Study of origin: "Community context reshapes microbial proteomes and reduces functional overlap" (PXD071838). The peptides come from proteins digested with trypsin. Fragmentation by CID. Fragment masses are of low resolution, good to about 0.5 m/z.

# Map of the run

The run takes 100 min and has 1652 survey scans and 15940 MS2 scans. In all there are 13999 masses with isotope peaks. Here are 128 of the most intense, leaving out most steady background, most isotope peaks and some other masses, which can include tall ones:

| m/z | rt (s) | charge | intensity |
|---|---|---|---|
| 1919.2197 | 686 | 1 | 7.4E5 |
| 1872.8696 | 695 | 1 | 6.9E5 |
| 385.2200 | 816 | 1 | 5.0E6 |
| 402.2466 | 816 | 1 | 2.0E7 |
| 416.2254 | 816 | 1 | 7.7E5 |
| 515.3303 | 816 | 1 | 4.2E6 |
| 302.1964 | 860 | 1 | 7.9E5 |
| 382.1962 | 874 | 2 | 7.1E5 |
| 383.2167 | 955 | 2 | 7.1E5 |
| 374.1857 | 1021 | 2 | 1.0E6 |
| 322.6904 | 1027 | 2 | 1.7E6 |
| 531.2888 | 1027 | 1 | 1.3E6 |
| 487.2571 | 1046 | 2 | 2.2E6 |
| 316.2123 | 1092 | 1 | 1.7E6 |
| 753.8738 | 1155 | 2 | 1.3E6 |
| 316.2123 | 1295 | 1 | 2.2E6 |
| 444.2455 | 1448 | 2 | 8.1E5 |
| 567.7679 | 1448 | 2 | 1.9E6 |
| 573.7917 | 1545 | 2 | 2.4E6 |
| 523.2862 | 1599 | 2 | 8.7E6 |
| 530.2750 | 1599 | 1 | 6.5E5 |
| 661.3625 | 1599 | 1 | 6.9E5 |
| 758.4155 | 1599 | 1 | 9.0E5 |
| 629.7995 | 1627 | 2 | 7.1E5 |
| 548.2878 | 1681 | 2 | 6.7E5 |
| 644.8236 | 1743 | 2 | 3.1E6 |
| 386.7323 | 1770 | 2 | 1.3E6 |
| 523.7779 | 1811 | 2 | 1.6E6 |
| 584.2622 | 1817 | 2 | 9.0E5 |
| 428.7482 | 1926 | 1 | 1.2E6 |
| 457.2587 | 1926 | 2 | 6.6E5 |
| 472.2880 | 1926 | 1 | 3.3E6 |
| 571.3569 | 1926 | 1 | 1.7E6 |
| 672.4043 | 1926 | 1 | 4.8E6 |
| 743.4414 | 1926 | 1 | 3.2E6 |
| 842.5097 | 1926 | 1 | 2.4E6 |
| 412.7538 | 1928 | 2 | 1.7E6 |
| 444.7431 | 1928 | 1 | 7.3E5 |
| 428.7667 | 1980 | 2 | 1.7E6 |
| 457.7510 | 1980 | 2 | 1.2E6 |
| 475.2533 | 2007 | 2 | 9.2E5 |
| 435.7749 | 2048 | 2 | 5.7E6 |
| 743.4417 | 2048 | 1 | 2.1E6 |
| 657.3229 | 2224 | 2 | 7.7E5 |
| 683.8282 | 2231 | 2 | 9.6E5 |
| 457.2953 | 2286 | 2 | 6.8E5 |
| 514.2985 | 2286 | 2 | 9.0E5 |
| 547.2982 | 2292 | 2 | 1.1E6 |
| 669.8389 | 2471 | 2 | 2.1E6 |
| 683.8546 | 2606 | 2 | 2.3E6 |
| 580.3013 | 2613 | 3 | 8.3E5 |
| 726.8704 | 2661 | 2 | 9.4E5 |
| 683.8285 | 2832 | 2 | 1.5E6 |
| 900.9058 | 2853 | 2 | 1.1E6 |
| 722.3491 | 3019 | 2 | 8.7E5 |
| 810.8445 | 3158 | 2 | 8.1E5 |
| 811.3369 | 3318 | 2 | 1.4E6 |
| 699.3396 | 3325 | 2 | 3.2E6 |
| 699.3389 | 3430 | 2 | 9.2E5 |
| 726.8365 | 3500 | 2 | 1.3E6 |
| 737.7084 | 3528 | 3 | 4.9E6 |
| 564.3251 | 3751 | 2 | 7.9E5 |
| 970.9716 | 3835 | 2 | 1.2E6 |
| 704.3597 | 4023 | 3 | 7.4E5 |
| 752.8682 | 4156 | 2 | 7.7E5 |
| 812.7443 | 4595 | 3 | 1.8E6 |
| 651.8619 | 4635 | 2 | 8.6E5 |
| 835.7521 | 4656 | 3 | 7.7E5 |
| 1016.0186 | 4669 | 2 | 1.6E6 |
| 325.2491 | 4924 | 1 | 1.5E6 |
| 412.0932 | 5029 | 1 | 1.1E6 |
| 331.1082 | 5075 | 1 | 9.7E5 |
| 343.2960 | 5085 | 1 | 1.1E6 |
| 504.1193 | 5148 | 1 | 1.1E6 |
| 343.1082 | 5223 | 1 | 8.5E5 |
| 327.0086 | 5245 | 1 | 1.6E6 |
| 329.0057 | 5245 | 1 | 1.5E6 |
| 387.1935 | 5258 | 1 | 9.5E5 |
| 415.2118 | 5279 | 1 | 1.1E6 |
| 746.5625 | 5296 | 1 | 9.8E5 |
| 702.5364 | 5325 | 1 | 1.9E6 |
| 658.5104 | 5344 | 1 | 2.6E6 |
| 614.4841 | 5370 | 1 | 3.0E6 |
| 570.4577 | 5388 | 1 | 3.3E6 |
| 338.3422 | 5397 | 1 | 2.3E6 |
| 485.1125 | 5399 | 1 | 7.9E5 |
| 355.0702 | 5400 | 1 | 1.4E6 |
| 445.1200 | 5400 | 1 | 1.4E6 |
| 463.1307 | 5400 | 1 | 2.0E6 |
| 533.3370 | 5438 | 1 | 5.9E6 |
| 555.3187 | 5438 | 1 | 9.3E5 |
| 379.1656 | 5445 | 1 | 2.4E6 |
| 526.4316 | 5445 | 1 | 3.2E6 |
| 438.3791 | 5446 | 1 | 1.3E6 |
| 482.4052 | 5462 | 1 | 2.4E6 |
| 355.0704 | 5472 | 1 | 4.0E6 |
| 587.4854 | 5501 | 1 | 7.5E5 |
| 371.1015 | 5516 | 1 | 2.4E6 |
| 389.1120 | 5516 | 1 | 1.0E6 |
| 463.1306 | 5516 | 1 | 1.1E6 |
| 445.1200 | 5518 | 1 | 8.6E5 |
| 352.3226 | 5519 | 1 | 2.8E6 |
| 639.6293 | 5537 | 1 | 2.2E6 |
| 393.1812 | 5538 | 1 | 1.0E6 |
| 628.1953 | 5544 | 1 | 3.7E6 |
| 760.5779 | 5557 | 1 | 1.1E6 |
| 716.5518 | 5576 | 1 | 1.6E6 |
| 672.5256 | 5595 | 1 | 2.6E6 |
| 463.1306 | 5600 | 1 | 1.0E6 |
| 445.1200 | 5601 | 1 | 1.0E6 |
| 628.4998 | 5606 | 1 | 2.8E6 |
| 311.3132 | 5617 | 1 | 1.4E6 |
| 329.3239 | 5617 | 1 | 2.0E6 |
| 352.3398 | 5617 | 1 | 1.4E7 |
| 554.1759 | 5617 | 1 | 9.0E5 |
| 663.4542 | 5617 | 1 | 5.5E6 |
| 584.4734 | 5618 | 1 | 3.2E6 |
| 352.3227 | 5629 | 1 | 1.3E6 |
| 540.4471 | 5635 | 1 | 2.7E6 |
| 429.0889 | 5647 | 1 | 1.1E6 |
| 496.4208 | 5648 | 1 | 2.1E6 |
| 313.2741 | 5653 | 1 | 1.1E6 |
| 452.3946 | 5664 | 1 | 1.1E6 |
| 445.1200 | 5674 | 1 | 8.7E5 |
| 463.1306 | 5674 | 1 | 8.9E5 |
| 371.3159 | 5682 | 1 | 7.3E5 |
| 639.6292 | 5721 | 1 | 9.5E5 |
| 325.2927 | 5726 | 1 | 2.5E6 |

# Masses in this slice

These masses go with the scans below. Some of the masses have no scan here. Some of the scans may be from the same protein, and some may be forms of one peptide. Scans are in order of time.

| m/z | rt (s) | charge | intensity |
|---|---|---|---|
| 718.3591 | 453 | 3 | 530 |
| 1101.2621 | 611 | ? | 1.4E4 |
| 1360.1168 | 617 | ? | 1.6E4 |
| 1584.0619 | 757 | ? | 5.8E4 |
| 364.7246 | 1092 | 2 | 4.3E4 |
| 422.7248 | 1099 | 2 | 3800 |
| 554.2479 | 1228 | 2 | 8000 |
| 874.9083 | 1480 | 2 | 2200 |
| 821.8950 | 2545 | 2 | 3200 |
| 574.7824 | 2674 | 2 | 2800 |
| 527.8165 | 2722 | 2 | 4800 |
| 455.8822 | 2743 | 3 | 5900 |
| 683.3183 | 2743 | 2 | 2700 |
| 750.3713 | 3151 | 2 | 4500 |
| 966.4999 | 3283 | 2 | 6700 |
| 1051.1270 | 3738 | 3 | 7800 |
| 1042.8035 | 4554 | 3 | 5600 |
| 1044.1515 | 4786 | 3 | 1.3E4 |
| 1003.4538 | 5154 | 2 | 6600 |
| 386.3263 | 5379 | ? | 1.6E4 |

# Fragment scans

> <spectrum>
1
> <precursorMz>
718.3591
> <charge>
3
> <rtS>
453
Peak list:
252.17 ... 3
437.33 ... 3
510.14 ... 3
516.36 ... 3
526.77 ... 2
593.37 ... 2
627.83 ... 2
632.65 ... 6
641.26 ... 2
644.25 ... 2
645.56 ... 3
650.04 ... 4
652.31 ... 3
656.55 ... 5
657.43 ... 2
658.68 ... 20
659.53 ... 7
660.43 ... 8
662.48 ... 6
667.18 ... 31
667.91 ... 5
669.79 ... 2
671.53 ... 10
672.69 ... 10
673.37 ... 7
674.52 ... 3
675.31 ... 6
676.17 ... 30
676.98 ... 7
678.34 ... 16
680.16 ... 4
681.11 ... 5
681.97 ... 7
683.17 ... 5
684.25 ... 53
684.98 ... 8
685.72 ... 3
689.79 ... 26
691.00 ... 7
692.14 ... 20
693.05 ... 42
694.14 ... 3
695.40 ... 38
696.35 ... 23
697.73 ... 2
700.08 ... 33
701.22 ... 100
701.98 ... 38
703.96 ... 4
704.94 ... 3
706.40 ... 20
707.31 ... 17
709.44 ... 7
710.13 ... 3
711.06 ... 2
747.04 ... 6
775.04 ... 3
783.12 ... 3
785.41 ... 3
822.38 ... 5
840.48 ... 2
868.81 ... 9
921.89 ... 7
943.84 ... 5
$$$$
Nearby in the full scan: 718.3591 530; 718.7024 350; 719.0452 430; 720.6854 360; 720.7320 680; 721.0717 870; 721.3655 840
Best candidate: unknown

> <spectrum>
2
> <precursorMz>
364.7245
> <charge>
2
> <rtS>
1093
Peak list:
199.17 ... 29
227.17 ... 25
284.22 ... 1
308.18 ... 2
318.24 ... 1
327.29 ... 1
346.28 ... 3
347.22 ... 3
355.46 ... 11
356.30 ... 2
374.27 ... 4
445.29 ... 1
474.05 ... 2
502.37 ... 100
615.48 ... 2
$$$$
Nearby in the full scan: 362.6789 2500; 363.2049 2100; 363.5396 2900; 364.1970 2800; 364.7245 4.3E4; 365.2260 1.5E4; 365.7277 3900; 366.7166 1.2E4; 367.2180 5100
Best candidate: LIGAAQR (almost certain, 99%)
Peak assignments: 374.27 y3 | 502.37 y5 | 308.18 y6^2+ | 227.17 b2 | 284.22 b3 | 199.17 a2

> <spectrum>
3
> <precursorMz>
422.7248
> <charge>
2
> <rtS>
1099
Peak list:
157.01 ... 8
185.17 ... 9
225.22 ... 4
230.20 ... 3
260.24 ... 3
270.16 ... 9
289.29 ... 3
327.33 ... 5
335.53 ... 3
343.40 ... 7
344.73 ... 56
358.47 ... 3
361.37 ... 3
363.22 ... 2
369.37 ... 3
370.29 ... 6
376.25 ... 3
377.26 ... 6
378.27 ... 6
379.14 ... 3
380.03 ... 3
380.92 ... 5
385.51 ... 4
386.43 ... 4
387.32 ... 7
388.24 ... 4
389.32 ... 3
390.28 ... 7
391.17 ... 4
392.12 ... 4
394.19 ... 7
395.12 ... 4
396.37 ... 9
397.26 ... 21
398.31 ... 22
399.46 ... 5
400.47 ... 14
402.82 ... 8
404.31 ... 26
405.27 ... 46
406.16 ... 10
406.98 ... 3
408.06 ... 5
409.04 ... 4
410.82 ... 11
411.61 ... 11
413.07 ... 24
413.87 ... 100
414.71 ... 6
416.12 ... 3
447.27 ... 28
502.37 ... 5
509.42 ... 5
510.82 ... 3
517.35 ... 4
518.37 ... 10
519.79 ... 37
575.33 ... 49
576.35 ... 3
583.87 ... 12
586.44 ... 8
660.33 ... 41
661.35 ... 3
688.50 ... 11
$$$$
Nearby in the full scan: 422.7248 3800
Best candidate: ALGTPEEK (more likely than not, 75%)
Peak assignments: 405.27 y3 | 502.37 y4 | 660.33 y6 | 185.17 b2 | 413.87 precursor-H2O^2+ | 406.16 y3 isotope | 661.35 y6 isotope

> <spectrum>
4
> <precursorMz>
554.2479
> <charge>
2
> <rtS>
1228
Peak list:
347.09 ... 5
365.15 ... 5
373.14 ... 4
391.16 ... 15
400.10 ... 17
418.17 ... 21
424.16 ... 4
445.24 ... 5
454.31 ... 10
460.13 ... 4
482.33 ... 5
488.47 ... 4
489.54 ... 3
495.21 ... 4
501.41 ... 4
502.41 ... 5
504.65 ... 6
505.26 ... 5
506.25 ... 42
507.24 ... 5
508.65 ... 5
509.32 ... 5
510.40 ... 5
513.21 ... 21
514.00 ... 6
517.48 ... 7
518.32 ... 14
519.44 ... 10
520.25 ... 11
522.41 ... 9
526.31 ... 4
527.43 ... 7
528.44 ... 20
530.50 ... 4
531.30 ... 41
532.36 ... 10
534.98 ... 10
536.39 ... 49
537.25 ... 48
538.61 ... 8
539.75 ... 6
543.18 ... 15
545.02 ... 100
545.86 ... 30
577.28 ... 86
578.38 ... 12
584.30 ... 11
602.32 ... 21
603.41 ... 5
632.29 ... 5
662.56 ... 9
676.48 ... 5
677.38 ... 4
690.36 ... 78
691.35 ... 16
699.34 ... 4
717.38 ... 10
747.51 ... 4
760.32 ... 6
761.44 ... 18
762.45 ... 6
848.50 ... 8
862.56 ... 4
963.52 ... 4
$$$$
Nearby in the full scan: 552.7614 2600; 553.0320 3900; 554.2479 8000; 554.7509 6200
Best candidate: GSDSALADSER (almost certain, 99%)
Peak assignments: 391.16 y3 | 506.25 y4 | 577.28 y5 | 690.36 y6 | 761.44 y7 | 848.50 y8 | 963.52 y9 | 347.09 b4 | 418.17 b5 | 531.30 b6 | 602.32 b7 | 717.38 b8 | 400.10 b5-H2O | 513.21 b6-H2O | 584.30 b7-H2O | 699.34 b8-H2O | 545.02 precursor-H2O^2+ | 507.24 y4 isotope | 532.36 b6 isotope | 578.38 y5 isotope | 603.41 b7 isotope | 691.35 y6 isotope | 762.45 y7 isotope

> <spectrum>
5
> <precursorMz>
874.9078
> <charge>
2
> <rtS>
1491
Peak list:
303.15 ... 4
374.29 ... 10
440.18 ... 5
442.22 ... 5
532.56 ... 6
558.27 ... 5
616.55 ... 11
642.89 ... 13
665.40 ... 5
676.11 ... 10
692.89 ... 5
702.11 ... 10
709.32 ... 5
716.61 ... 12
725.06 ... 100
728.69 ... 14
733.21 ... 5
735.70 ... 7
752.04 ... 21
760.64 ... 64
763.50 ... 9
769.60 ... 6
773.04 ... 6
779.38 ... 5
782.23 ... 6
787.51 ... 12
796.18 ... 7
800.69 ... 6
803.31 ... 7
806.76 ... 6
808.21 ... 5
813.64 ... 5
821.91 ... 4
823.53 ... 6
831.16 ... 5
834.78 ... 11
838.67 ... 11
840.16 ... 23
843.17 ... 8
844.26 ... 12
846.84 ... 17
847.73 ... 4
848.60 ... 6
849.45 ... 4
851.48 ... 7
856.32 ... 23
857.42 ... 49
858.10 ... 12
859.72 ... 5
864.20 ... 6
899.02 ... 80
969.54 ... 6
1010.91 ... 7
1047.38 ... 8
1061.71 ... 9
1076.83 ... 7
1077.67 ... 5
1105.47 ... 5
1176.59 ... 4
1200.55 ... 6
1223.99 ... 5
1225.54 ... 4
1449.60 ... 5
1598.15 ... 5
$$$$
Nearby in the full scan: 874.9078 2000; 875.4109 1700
Best candidate: TQAPQM[Oxidation]NQAFQNAGAR (highly likely, 95%)
Peak assignments: 303.15 y3 | 374.29 y4 | 616.55 y6 | 763.50 y7 | 834.78 y8 | 1076.83 y10 | 725.06 y13^2+ | 760.64 y14^2+ | 787.51 b7 | 769.60 b7-H2O | 969.54 b9-NH3 | 1077.67 y10 isotope

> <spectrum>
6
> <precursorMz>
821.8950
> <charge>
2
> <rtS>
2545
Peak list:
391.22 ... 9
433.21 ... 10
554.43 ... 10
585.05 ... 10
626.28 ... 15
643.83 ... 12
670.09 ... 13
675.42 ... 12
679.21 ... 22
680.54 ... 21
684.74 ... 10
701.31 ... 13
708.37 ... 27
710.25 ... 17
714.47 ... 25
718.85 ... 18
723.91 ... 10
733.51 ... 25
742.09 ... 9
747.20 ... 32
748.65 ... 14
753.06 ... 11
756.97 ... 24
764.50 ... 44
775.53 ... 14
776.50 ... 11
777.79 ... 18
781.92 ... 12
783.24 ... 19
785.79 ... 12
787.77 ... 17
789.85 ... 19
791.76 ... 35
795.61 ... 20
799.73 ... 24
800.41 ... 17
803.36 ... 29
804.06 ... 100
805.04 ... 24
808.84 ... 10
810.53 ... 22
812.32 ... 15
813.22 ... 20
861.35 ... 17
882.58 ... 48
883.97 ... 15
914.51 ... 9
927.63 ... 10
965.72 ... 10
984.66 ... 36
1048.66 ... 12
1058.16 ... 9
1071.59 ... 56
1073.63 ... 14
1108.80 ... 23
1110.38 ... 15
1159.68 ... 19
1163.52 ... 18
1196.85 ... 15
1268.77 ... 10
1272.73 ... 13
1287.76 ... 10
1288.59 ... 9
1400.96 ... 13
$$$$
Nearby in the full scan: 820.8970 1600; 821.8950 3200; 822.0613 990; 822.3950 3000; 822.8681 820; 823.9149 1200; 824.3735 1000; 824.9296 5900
Best candidate: EIISESGYSDGGTLSK (more likely than not, 70%)
Peak assignments: 764.50 y8 | 927.63 y9 | 984.66 y10 | 1071.59 y11 | 1287.76 y13 | 554.43 b5-H2O | 813.22 precursor-H2O^2+ | 1288.59 y13 isotope

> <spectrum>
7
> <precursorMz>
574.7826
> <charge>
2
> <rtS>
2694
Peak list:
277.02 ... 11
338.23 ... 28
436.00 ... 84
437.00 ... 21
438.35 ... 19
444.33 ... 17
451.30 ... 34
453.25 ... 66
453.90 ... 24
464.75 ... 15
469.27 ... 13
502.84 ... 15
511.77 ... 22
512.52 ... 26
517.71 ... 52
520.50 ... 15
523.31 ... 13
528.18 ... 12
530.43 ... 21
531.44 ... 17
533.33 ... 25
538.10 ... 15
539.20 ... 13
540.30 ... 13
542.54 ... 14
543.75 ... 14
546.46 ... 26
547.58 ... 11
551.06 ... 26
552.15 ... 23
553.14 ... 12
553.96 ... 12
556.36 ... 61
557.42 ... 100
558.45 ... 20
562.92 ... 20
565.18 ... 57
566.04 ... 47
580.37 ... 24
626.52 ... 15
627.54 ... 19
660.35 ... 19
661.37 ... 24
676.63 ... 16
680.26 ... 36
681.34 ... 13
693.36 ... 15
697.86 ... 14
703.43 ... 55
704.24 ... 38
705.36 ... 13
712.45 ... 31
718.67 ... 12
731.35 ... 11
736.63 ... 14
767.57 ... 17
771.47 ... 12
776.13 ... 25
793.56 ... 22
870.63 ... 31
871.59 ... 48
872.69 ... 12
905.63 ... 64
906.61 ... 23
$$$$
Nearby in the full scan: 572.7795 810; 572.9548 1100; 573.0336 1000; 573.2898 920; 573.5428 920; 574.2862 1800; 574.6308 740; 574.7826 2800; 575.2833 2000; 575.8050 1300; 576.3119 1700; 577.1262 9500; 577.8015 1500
Best candidate: ENPDLELYR (more likely than not, 80%)
Peak assignments: 338.23 y2 | 451.30 y3 | 580.37 y4 | 693.36 y5 | 905.63 y7 | 453.25 y7^2+ | 906.61 y7 isotope

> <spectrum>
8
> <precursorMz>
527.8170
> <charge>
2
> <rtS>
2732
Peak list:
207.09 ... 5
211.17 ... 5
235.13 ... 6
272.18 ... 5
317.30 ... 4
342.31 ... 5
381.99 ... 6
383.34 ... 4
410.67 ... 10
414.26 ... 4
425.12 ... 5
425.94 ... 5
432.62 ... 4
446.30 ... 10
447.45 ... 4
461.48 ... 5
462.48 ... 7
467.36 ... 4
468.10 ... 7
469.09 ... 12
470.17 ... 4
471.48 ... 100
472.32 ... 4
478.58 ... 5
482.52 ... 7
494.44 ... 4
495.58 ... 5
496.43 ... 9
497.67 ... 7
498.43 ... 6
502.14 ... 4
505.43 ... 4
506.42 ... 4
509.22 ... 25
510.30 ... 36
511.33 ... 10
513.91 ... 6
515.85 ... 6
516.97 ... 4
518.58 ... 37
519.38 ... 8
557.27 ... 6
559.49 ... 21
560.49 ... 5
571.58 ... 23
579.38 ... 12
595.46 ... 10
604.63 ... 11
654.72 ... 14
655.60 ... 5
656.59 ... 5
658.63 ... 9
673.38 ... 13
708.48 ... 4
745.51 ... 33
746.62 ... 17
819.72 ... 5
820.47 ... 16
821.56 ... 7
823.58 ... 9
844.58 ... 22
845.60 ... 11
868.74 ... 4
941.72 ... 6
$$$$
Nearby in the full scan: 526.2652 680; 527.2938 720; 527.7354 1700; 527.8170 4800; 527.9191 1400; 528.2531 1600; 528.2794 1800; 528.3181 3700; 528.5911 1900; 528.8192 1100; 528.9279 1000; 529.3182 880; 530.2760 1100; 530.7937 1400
Best candidate: IPVSVLEAAR (almost certain, 99%)
Peak assignments: 317.30 y3 | 446.30 y4 | 559.49 y5 | 658.63 y6 | 745.51 y7 | 844.58 y8 | 941.72 y9 | 471.48 y9^2+ | 211.17 b2 | 496.43 b5 | 518.58 precursor-H2O^2+ | 560.49 y5 isotope | 746.62 y7 isotope | 845.60 y8 isotope

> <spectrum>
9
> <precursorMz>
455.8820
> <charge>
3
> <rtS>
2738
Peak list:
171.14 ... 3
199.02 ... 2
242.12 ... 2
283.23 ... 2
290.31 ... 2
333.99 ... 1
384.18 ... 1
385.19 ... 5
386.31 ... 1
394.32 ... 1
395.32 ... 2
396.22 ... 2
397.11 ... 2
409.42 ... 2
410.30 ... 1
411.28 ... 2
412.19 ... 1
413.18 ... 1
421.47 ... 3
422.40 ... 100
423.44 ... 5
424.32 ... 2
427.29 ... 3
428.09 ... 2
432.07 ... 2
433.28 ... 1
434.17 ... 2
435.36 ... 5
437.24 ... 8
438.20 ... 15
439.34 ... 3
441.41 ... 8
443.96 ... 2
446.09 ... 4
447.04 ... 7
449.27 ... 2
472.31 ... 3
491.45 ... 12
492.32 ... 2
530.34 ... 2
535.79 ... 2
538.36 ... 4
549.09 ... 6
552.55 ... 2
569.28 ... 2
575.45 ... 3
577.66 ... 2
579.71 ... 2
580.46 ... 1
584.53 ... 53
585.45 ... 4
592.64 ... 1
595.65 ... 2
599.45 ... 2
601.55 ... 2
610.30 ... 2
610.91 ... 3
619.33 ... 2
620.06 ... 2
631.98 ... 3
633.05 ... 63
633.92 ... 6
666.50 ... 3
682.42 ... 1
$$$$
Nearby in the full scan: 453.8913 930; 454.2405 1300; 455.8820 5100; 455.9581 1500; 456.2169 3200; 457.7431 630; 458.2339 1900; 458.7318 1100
Best candidate: TPADWEKDFEK (almost certain, 99%)
Peak assignments: 538.36 y4 | 666.50 y5 | 491.45 y7^2+ | 549.09 y8^2+ | 584.53 y9^2+ | 633.05 y10^2+ | 422.40 y10^3+ | 385.19 b4 | 472.31 b8^2+ | 386.31 b4 isotope

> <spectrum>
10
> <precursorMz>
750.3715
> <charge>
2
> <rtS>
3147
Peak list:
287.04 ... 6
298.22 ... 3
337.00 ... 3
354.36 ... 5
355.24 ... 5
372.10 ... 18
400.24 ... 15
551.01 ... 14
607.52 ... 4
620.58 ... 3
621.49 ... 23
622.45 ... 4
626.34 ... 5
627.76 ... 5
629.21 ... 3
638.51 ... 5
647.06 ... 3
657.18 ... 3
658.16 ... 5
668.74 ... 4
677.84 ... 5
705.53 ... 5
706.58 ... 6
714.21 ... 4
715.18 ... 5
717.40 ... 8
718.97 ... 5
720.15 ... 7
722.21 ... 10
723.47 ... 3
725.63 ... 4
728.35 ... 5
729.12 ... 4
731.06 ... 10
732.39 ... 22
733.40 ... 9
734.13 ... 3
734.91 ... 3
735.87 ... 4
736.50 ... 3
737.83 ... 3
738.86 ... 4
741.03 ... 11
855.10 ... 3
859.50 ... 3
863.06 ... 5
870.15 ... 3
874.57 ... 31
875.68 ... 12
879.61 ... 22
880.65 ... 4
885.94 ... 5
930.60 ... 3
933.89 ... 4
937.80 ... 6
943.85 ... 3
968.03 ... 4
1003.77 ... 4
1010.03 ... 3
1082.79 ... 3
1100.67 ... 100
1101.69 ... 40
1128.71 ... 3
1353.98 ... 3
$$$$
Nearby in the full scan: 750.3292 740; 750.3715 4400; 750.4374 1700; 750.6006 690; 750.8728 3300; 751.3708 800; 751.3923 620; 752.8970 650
Best candidate: GDNIPEPGIPESFK (highly likely, 95%)
Peak assignments: 874.57 y8 | 1100.67 y10 | 551.01 y10^2+ | 722.21 y13^2+ | 287.04 b3 | 400.24 b4 | 626.34 b6 | 723.47 b7 | 372.10 a4 | 875.68 y8 isotope | 1101.69 y10 isotope

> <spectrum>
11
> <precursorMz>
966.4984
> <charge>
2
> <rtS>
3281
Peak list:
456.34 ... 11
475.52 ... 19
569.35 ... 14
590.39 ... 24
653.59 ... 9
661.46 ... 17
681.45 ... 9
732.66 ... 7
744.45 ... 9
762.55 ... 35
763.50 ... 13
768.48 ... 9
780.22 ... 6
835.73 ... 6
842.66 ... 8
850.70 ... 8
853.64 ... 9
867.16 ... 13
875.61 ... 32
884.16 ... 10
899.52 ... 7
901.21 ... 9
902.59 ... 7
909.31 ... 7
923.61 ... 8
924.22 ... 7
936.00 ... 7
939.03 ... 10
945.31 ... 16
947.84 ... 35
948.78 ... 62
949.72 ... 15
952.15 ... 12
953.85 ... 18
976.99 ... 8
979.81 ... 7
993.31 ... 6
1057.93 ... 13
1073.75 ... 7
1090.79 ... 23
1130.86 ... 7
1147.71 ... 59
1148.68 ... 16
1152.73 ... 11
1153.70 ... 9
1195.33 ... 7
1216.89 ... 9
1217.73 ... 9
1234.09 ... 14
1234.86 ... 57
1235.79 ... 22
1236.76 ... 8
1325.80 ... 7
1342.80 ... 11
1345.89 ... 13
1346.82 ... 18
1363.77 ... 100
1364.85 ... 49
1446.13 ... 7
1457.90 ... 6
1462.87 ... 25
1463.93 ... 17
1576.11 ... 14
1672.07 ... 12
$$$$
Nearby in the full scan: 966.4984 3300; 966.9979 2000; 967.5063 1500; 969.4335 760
Best candidate: LNELVESGNTLTADTLNK (almost certain, 99%)
Peak assignments: 475.52 y4 | 590.39 y5 | 661.46 y6 | 762.55 y7 | 875.61 y8 | 1090.79 y10 | 1147.71 y11 | 1234.86 y12 | 1363.77 y13 | 1462.87 y14 | 569.35 b5 | 842.66 b8 | 1342.80 b13 | 1457.90 b14 | 1672.07 b16 | 744.45 y7-H2O | 1073.75 y10-NH3 | 1217.73 y12-NH3 | 1346.82 y13-NH3 | 901.21 y17-H2O^2+ | 681.45 b6-NH3 | 768.48 b7-NH3 | 1152.73 b11-H2O | 1325.80 b13-NH3 | 763.50 y7 isotope | 1148.68 y11 isotope | 1235.79 y12 isotope | 1364.85 y13 isotope | 1463.93 y14 isotope

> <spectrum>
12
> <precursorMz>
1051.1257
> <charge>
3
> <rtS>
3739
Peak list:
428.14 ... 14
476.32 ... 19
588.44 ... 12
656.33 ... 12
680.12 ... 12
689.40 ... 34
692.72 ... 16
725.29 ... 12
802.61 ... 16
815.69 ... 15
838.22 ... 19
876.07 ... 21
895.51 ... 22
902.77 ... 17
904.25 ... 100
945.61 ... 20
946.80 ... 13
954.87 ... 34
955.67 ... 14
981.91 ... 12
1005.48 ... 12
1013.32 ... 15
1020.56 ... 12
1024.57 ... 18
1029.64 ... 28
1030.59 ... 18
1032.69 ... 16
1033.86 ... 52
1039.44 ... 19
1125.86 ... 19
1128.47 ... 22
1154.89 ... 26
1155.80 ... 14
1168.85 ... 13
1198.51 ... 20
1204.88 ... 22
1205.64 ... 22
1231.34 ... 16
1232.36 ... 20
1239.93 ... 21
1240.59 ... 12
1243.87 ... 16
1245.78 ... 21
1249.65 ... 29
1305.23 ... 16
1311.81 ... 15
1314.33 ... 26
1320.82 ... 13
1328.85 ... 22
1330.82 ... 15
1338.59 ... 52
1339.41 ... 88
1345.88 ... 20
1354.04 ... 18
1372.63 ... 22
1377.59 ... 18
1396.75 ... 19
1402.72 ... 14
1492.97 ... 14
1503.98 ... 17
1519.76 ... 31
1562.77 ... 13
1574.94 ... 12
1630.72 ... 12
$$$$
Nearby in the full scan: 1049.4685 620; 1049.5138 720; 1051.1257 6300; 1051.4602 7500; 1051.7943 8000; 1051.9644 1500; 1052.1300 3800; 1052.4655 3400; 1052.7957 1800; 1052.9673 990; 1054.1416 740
Best candidate: SPDGAVESTGDDLTGGNSDGGDDETLNVDLTK (highly likely, 90%)
Peak assignments: 476.32 y4 | 689.40 y6 | 802.61 y7 | 1032.69 y9 | 904.25 y18^2+ | 954.87 y19^2+ | 1154.89 y23^2+ | 428.14 b5 | 656.33 b7 | 1402.72 b15 | 1232.36 b26^2+ | 1338.59 b28^2+ | 725.29 b8-H2O | 945.61 b21^2+ or y19-H2O^2+

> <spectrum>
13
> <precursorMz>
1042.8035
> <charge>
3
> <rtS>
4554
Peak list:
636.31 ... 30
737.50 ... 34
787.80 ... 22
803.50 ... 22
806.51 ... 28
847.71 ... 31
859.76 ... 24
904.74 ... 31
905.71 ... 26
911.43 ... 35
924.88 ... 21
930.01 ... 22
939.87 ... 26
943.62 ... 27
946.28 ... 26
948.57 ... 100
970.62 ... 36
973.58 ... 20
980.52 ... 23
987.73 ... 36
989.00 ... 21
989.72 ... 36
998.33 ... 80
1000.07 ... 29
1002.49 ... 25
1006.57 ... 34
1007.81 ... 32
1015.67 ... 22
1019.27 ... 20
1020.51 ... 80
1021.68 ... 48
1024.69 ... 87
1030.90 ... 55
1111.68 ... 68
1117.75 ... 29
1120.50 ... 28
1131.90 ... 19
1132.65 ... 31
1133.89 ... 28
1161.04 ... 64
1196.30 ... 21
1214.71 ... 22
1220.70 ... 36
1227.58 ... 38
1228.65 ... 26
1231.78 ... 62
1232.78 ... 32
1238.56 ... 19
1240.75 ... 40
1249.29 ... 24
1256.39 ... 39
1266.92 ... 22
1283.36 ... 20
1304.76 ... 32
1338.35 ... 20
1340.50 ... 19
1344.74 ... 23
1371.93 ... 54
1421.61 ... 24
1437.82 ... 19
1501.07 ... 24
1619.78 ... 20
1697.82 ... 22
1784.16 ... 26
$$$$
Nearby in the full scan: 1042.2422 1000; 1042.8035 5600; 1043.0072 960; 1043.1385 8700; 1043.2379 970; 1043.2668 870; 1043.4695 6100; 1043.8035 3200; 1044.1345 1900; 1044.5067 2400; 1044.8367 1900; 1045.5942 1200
Best candidate: VADDLYEVQVVSWYDNENSYTSQM[Oxidation]VR (highly likely, 90%)
Peak assignments: 636.31 y5 | 737.50 y6 | 987.73 y8 | 1344.74 y11 | 948.57 y15^2+ | 998.33 y16^2+ | 1111.68 y18^2+ | 1161.04 y19^2+ | 1421.61 y23^2+ | 806.51 b7 | 1132.65 b10 | 1231.78 b11 | 989.00 y16-H2O^2+ | 1015.67 b9-H2O | 1214.71 b11-NH3 | 1232.78 b11 isotope

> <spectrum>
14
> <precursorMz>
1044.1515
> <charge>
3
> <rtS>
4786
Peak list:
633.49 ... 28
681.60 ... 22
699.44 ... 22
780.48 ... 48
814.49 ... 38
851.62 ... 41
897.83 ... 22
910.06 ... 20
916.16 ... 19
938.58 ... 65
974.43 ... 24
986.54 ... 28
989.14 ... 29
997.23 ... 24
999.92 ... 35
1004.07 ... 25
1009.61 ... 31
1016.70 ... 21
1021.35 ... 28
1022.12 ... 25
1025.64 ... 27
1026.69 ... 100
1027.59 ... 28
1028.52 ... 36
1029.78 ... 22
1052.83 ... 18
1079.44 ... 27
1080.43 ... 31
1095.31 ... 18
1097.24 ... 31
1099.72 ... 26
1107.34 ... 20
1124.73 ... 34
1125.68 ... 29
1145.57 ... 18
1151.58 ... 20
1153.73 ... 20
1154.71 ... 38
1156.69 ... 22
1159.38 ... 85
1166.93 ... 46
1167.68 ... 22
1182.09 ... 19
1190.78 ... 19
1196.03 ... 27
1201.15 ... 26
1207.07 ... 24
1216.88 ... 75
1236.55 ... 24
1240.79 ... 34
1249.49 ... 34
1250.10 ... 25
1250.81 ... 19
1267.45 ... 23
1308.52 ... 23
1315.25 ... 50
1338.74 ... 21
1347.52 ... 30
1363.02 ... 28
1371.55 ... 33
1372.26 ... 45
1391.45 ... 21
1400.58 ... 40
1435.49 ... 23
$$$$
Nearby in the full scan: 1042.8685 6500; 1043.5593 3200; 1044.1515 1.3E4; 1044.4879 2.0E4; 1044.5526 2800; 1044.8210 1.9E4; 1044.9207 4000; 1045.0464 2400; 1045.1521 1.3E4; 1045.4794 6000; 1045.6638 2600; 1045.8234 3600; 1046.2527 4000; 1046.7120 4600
Best candidate: VSVGLGWDPNEGTGFDFDLDASAFMLGANK (highly likely, 90%)
Peak assignments: 633.49 y6 | 780.48 y7 | 851.62 y8 | 938.58 y9 | 1009.61 y10 | 1124.73 y11 | 910.06 y17^2+ | 989.14 y19^2+ | 1159.38 y22^2+ | 1216.88 y23^2+ | 699.44 b7 | 814.49 b8 | 1025.64 b10 | 1154.71 b11 | 1004.07 b19^2+ | 1097.24 b21^2+ | 1249.49 b24^2+ | 1315.25 b25^2+ | 1371.55 b26^2+ | 1400.58 b27^2+ | 1240.79 b24-H2O^2+ | 1391.45 b27-H2O^2+ | 1125.68 y11 isotope

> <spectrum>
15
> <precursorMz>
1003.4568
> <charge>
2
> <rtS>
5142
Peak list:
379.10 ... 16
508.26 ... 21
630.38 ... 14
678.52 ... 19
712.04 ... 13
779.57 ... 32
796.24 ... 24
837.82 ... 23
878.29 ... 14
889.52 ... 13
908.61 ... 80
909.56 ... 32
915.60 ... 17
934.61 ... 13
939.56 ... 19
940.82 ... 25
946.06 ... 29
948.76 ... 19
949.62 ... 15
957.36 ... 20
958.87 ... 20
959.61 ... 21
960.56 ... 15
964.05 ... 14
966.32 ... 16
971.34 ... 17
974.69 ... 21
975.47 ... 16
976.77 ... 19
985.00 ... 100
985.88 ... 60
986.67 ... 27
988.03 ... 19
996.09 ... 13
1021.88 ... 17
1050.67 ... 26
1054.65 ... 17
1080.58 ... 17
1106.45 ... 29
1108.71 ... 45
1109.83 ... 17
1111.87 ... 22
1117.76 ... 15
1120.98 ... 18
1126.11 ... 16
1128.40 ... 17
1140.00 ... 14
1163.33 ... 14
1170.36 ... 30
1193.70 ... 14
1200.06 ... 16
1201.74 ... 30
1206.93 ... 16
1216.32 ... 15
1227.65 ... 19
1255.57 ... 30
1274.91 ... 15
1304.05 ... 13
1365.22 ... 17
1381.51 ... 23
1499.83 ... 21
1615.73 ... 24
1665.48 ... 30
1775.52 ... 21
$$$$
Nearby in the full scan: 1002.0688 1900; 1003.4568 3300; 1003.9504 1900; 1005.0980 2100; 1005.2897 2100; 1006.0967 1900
Best candidate: YDLDEDFSIETAVEFGR (almost certain, 99%)
Peak assignments: 379.10 y3 | 508.26 y4 | 678.52 y6 | 779.57 y7 | 908.61 y8 | 1021.88 y9 | 1108.71 y10 | 1255.57 y11 | 1499.83 y13 | 1227.65 b10 | 1080.58 b9-H2O | 909.56 y8 isotope | 1109.83 y10 isotope

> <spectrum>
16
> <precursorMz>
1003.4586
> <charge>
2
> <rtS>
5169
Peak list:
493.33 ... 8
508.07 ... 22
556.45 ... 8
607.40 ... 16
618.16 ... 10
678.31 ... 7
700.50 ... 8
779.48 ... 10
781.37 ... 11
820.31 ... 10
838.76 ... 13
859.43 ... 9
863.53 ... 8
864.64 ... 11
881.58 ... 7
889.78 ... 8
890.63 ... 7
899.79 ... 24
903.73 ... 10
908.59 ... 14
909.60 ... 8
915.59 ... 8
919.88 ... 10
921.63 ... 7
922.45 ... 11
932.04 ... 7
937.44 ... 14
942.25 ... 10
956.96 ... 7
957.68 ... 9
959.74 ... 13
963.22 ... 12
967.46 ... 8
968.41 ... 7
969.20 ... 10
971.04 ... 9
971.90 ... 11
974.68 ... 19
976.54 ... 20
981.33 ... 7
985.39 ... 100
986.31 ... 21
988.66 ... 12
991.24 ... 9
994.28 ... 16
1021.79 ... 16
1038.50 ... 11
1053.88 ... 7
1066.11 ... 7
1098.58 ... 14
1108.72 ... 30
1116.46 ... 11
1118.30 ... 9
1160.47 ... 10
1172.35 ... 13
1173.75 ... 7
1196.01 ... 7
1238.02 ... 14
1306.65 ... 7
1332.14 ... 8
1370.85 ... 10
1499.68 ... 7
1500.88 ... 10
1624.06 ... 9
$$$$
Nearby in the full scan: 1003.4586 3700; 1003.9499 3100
The same precursor as scan 15 and at about the same time. Recurring here: scan 15's y6, y7, y8, y9, y10 and y13.
Best candidate: YDLDEDFSIETAVEFGR (almost certain, 99%)
Peak assignments: 607.40 y5 | 678.31 y6 | 779.48 y7 | 908.59 y8 | 1021.79 y9 | 1108.72 y10 | 1370.85 y12 | 1499.68 y13 | 864.64 y15^2+ | 985.39 b8 | 1098.58 b9 | 618.16 b5-H2O | 967.46 b8-H2O | 909.60 y8 isotope | 986.31 b8 isotope

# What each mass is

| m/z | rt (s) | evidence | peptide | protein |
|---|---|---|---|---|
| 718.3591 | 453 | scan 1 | unknown | - |
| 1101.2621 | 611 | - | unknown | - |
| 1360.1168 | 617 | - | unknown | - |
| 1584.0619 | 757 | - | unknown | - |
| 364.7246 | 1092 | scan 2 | LIGAAQR | Glyceraldehyde-3-phosphate dehydrogenase (A0A1M6EF42) |
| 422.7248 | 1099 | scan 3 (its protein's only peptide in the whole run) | ALGTPEEK (uncertain) | Putative aldouronate transport system permease protein (A0A1M5QE17), if the peptide is right (rests on one peptide) |
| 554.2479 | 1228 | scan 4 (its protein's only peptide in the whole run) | GSDSALADSER | DUF2142 domain-containing protein (A0A1M6A6T5) (rests on one peptide) |
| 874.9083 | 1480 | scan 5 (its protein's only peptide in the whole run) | TQAPQM[Oxidation]NQAFQNAGAR | Zinc-ribbon domain-containing protein (A0A1M5SU85) (rests on one peptide) |
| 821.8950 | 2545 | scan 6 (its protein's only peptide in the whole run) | EIISESGYSDGGTLSK (uncertain) | ATPase domain-containing protein (A0A1M5T6E5), if the peptide is right (rests on one peptide) |
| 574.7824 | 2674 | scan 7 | ENPDLELYR (uncertain) | Oligopeptidase F (A0A1M5QH76), if the peptide is right |
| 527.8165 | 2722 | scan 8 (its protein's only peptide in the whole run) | IPVSVLEAAR | Multiple sugar transport system permease protein (A0A1M5T4P2) (rests on one peptide) |
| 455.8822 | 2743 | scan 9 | TPADWEKDFEK | Oligopeptidase F (A0A1M5QH76) |
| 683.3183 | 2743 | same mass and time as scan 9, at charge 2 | TPADWEKDFEK | Oligopeptidase F (A0A1M5QH76) |
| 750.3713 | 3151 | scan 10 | GDNIPEPGIPESFK | rpoB |
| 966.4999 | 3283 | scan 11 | LNELVESGNTLTADTLNK | Oligopeptidase F (A0A1M5QH76) |
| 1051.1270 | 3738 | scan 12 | SPDGAVESTGDDLTGGNSDGGDDETLNVDLTK | cdrC |
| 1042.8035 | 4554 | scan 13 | VADDLYEVQVVSWYDNENSYTSQM[Oxidation]VR | Glyceraldehyde-3-phosphate dehydrogenase (A0A1M6EF42) |
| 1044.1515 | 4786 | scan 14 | VSVGLGWDPNEGTGFDFDLDASAFMLGANK | cdrC |
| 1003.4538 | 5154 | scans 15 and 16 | YDLDEDFSIETAVEFGR | cdrC |
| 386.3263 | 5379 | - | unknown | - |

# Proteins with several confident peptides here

- Scans 2 and 13: 2 peptides of Glyceraldehyde-3-phosphate dehydrogenase (SAMN02745229_03712, A0A1M6EF42, Butyrivibrio fibrisolvens). These scans cover residues 235-241 and 309-334 of its 343 residues.
- Scans 9 and 11: 2 peptides of Oligopeptidase F (SAMN02745229_00304, A0A1M5QH76, Butyrivibrio fibrisolvens). These scans cover residues 26-36 and 471-488 of its 599 residues. Scan 7 may belong here too.
- Scans 12, 14, 15 and 16: 3 peptides of Chemical-damaging agent resistance protein C (cdrC, A0AA37I2N8, Xylanibacter ruminicola). These scans cover residues 18-47, 63-94 and 140-156 of its 185 residues.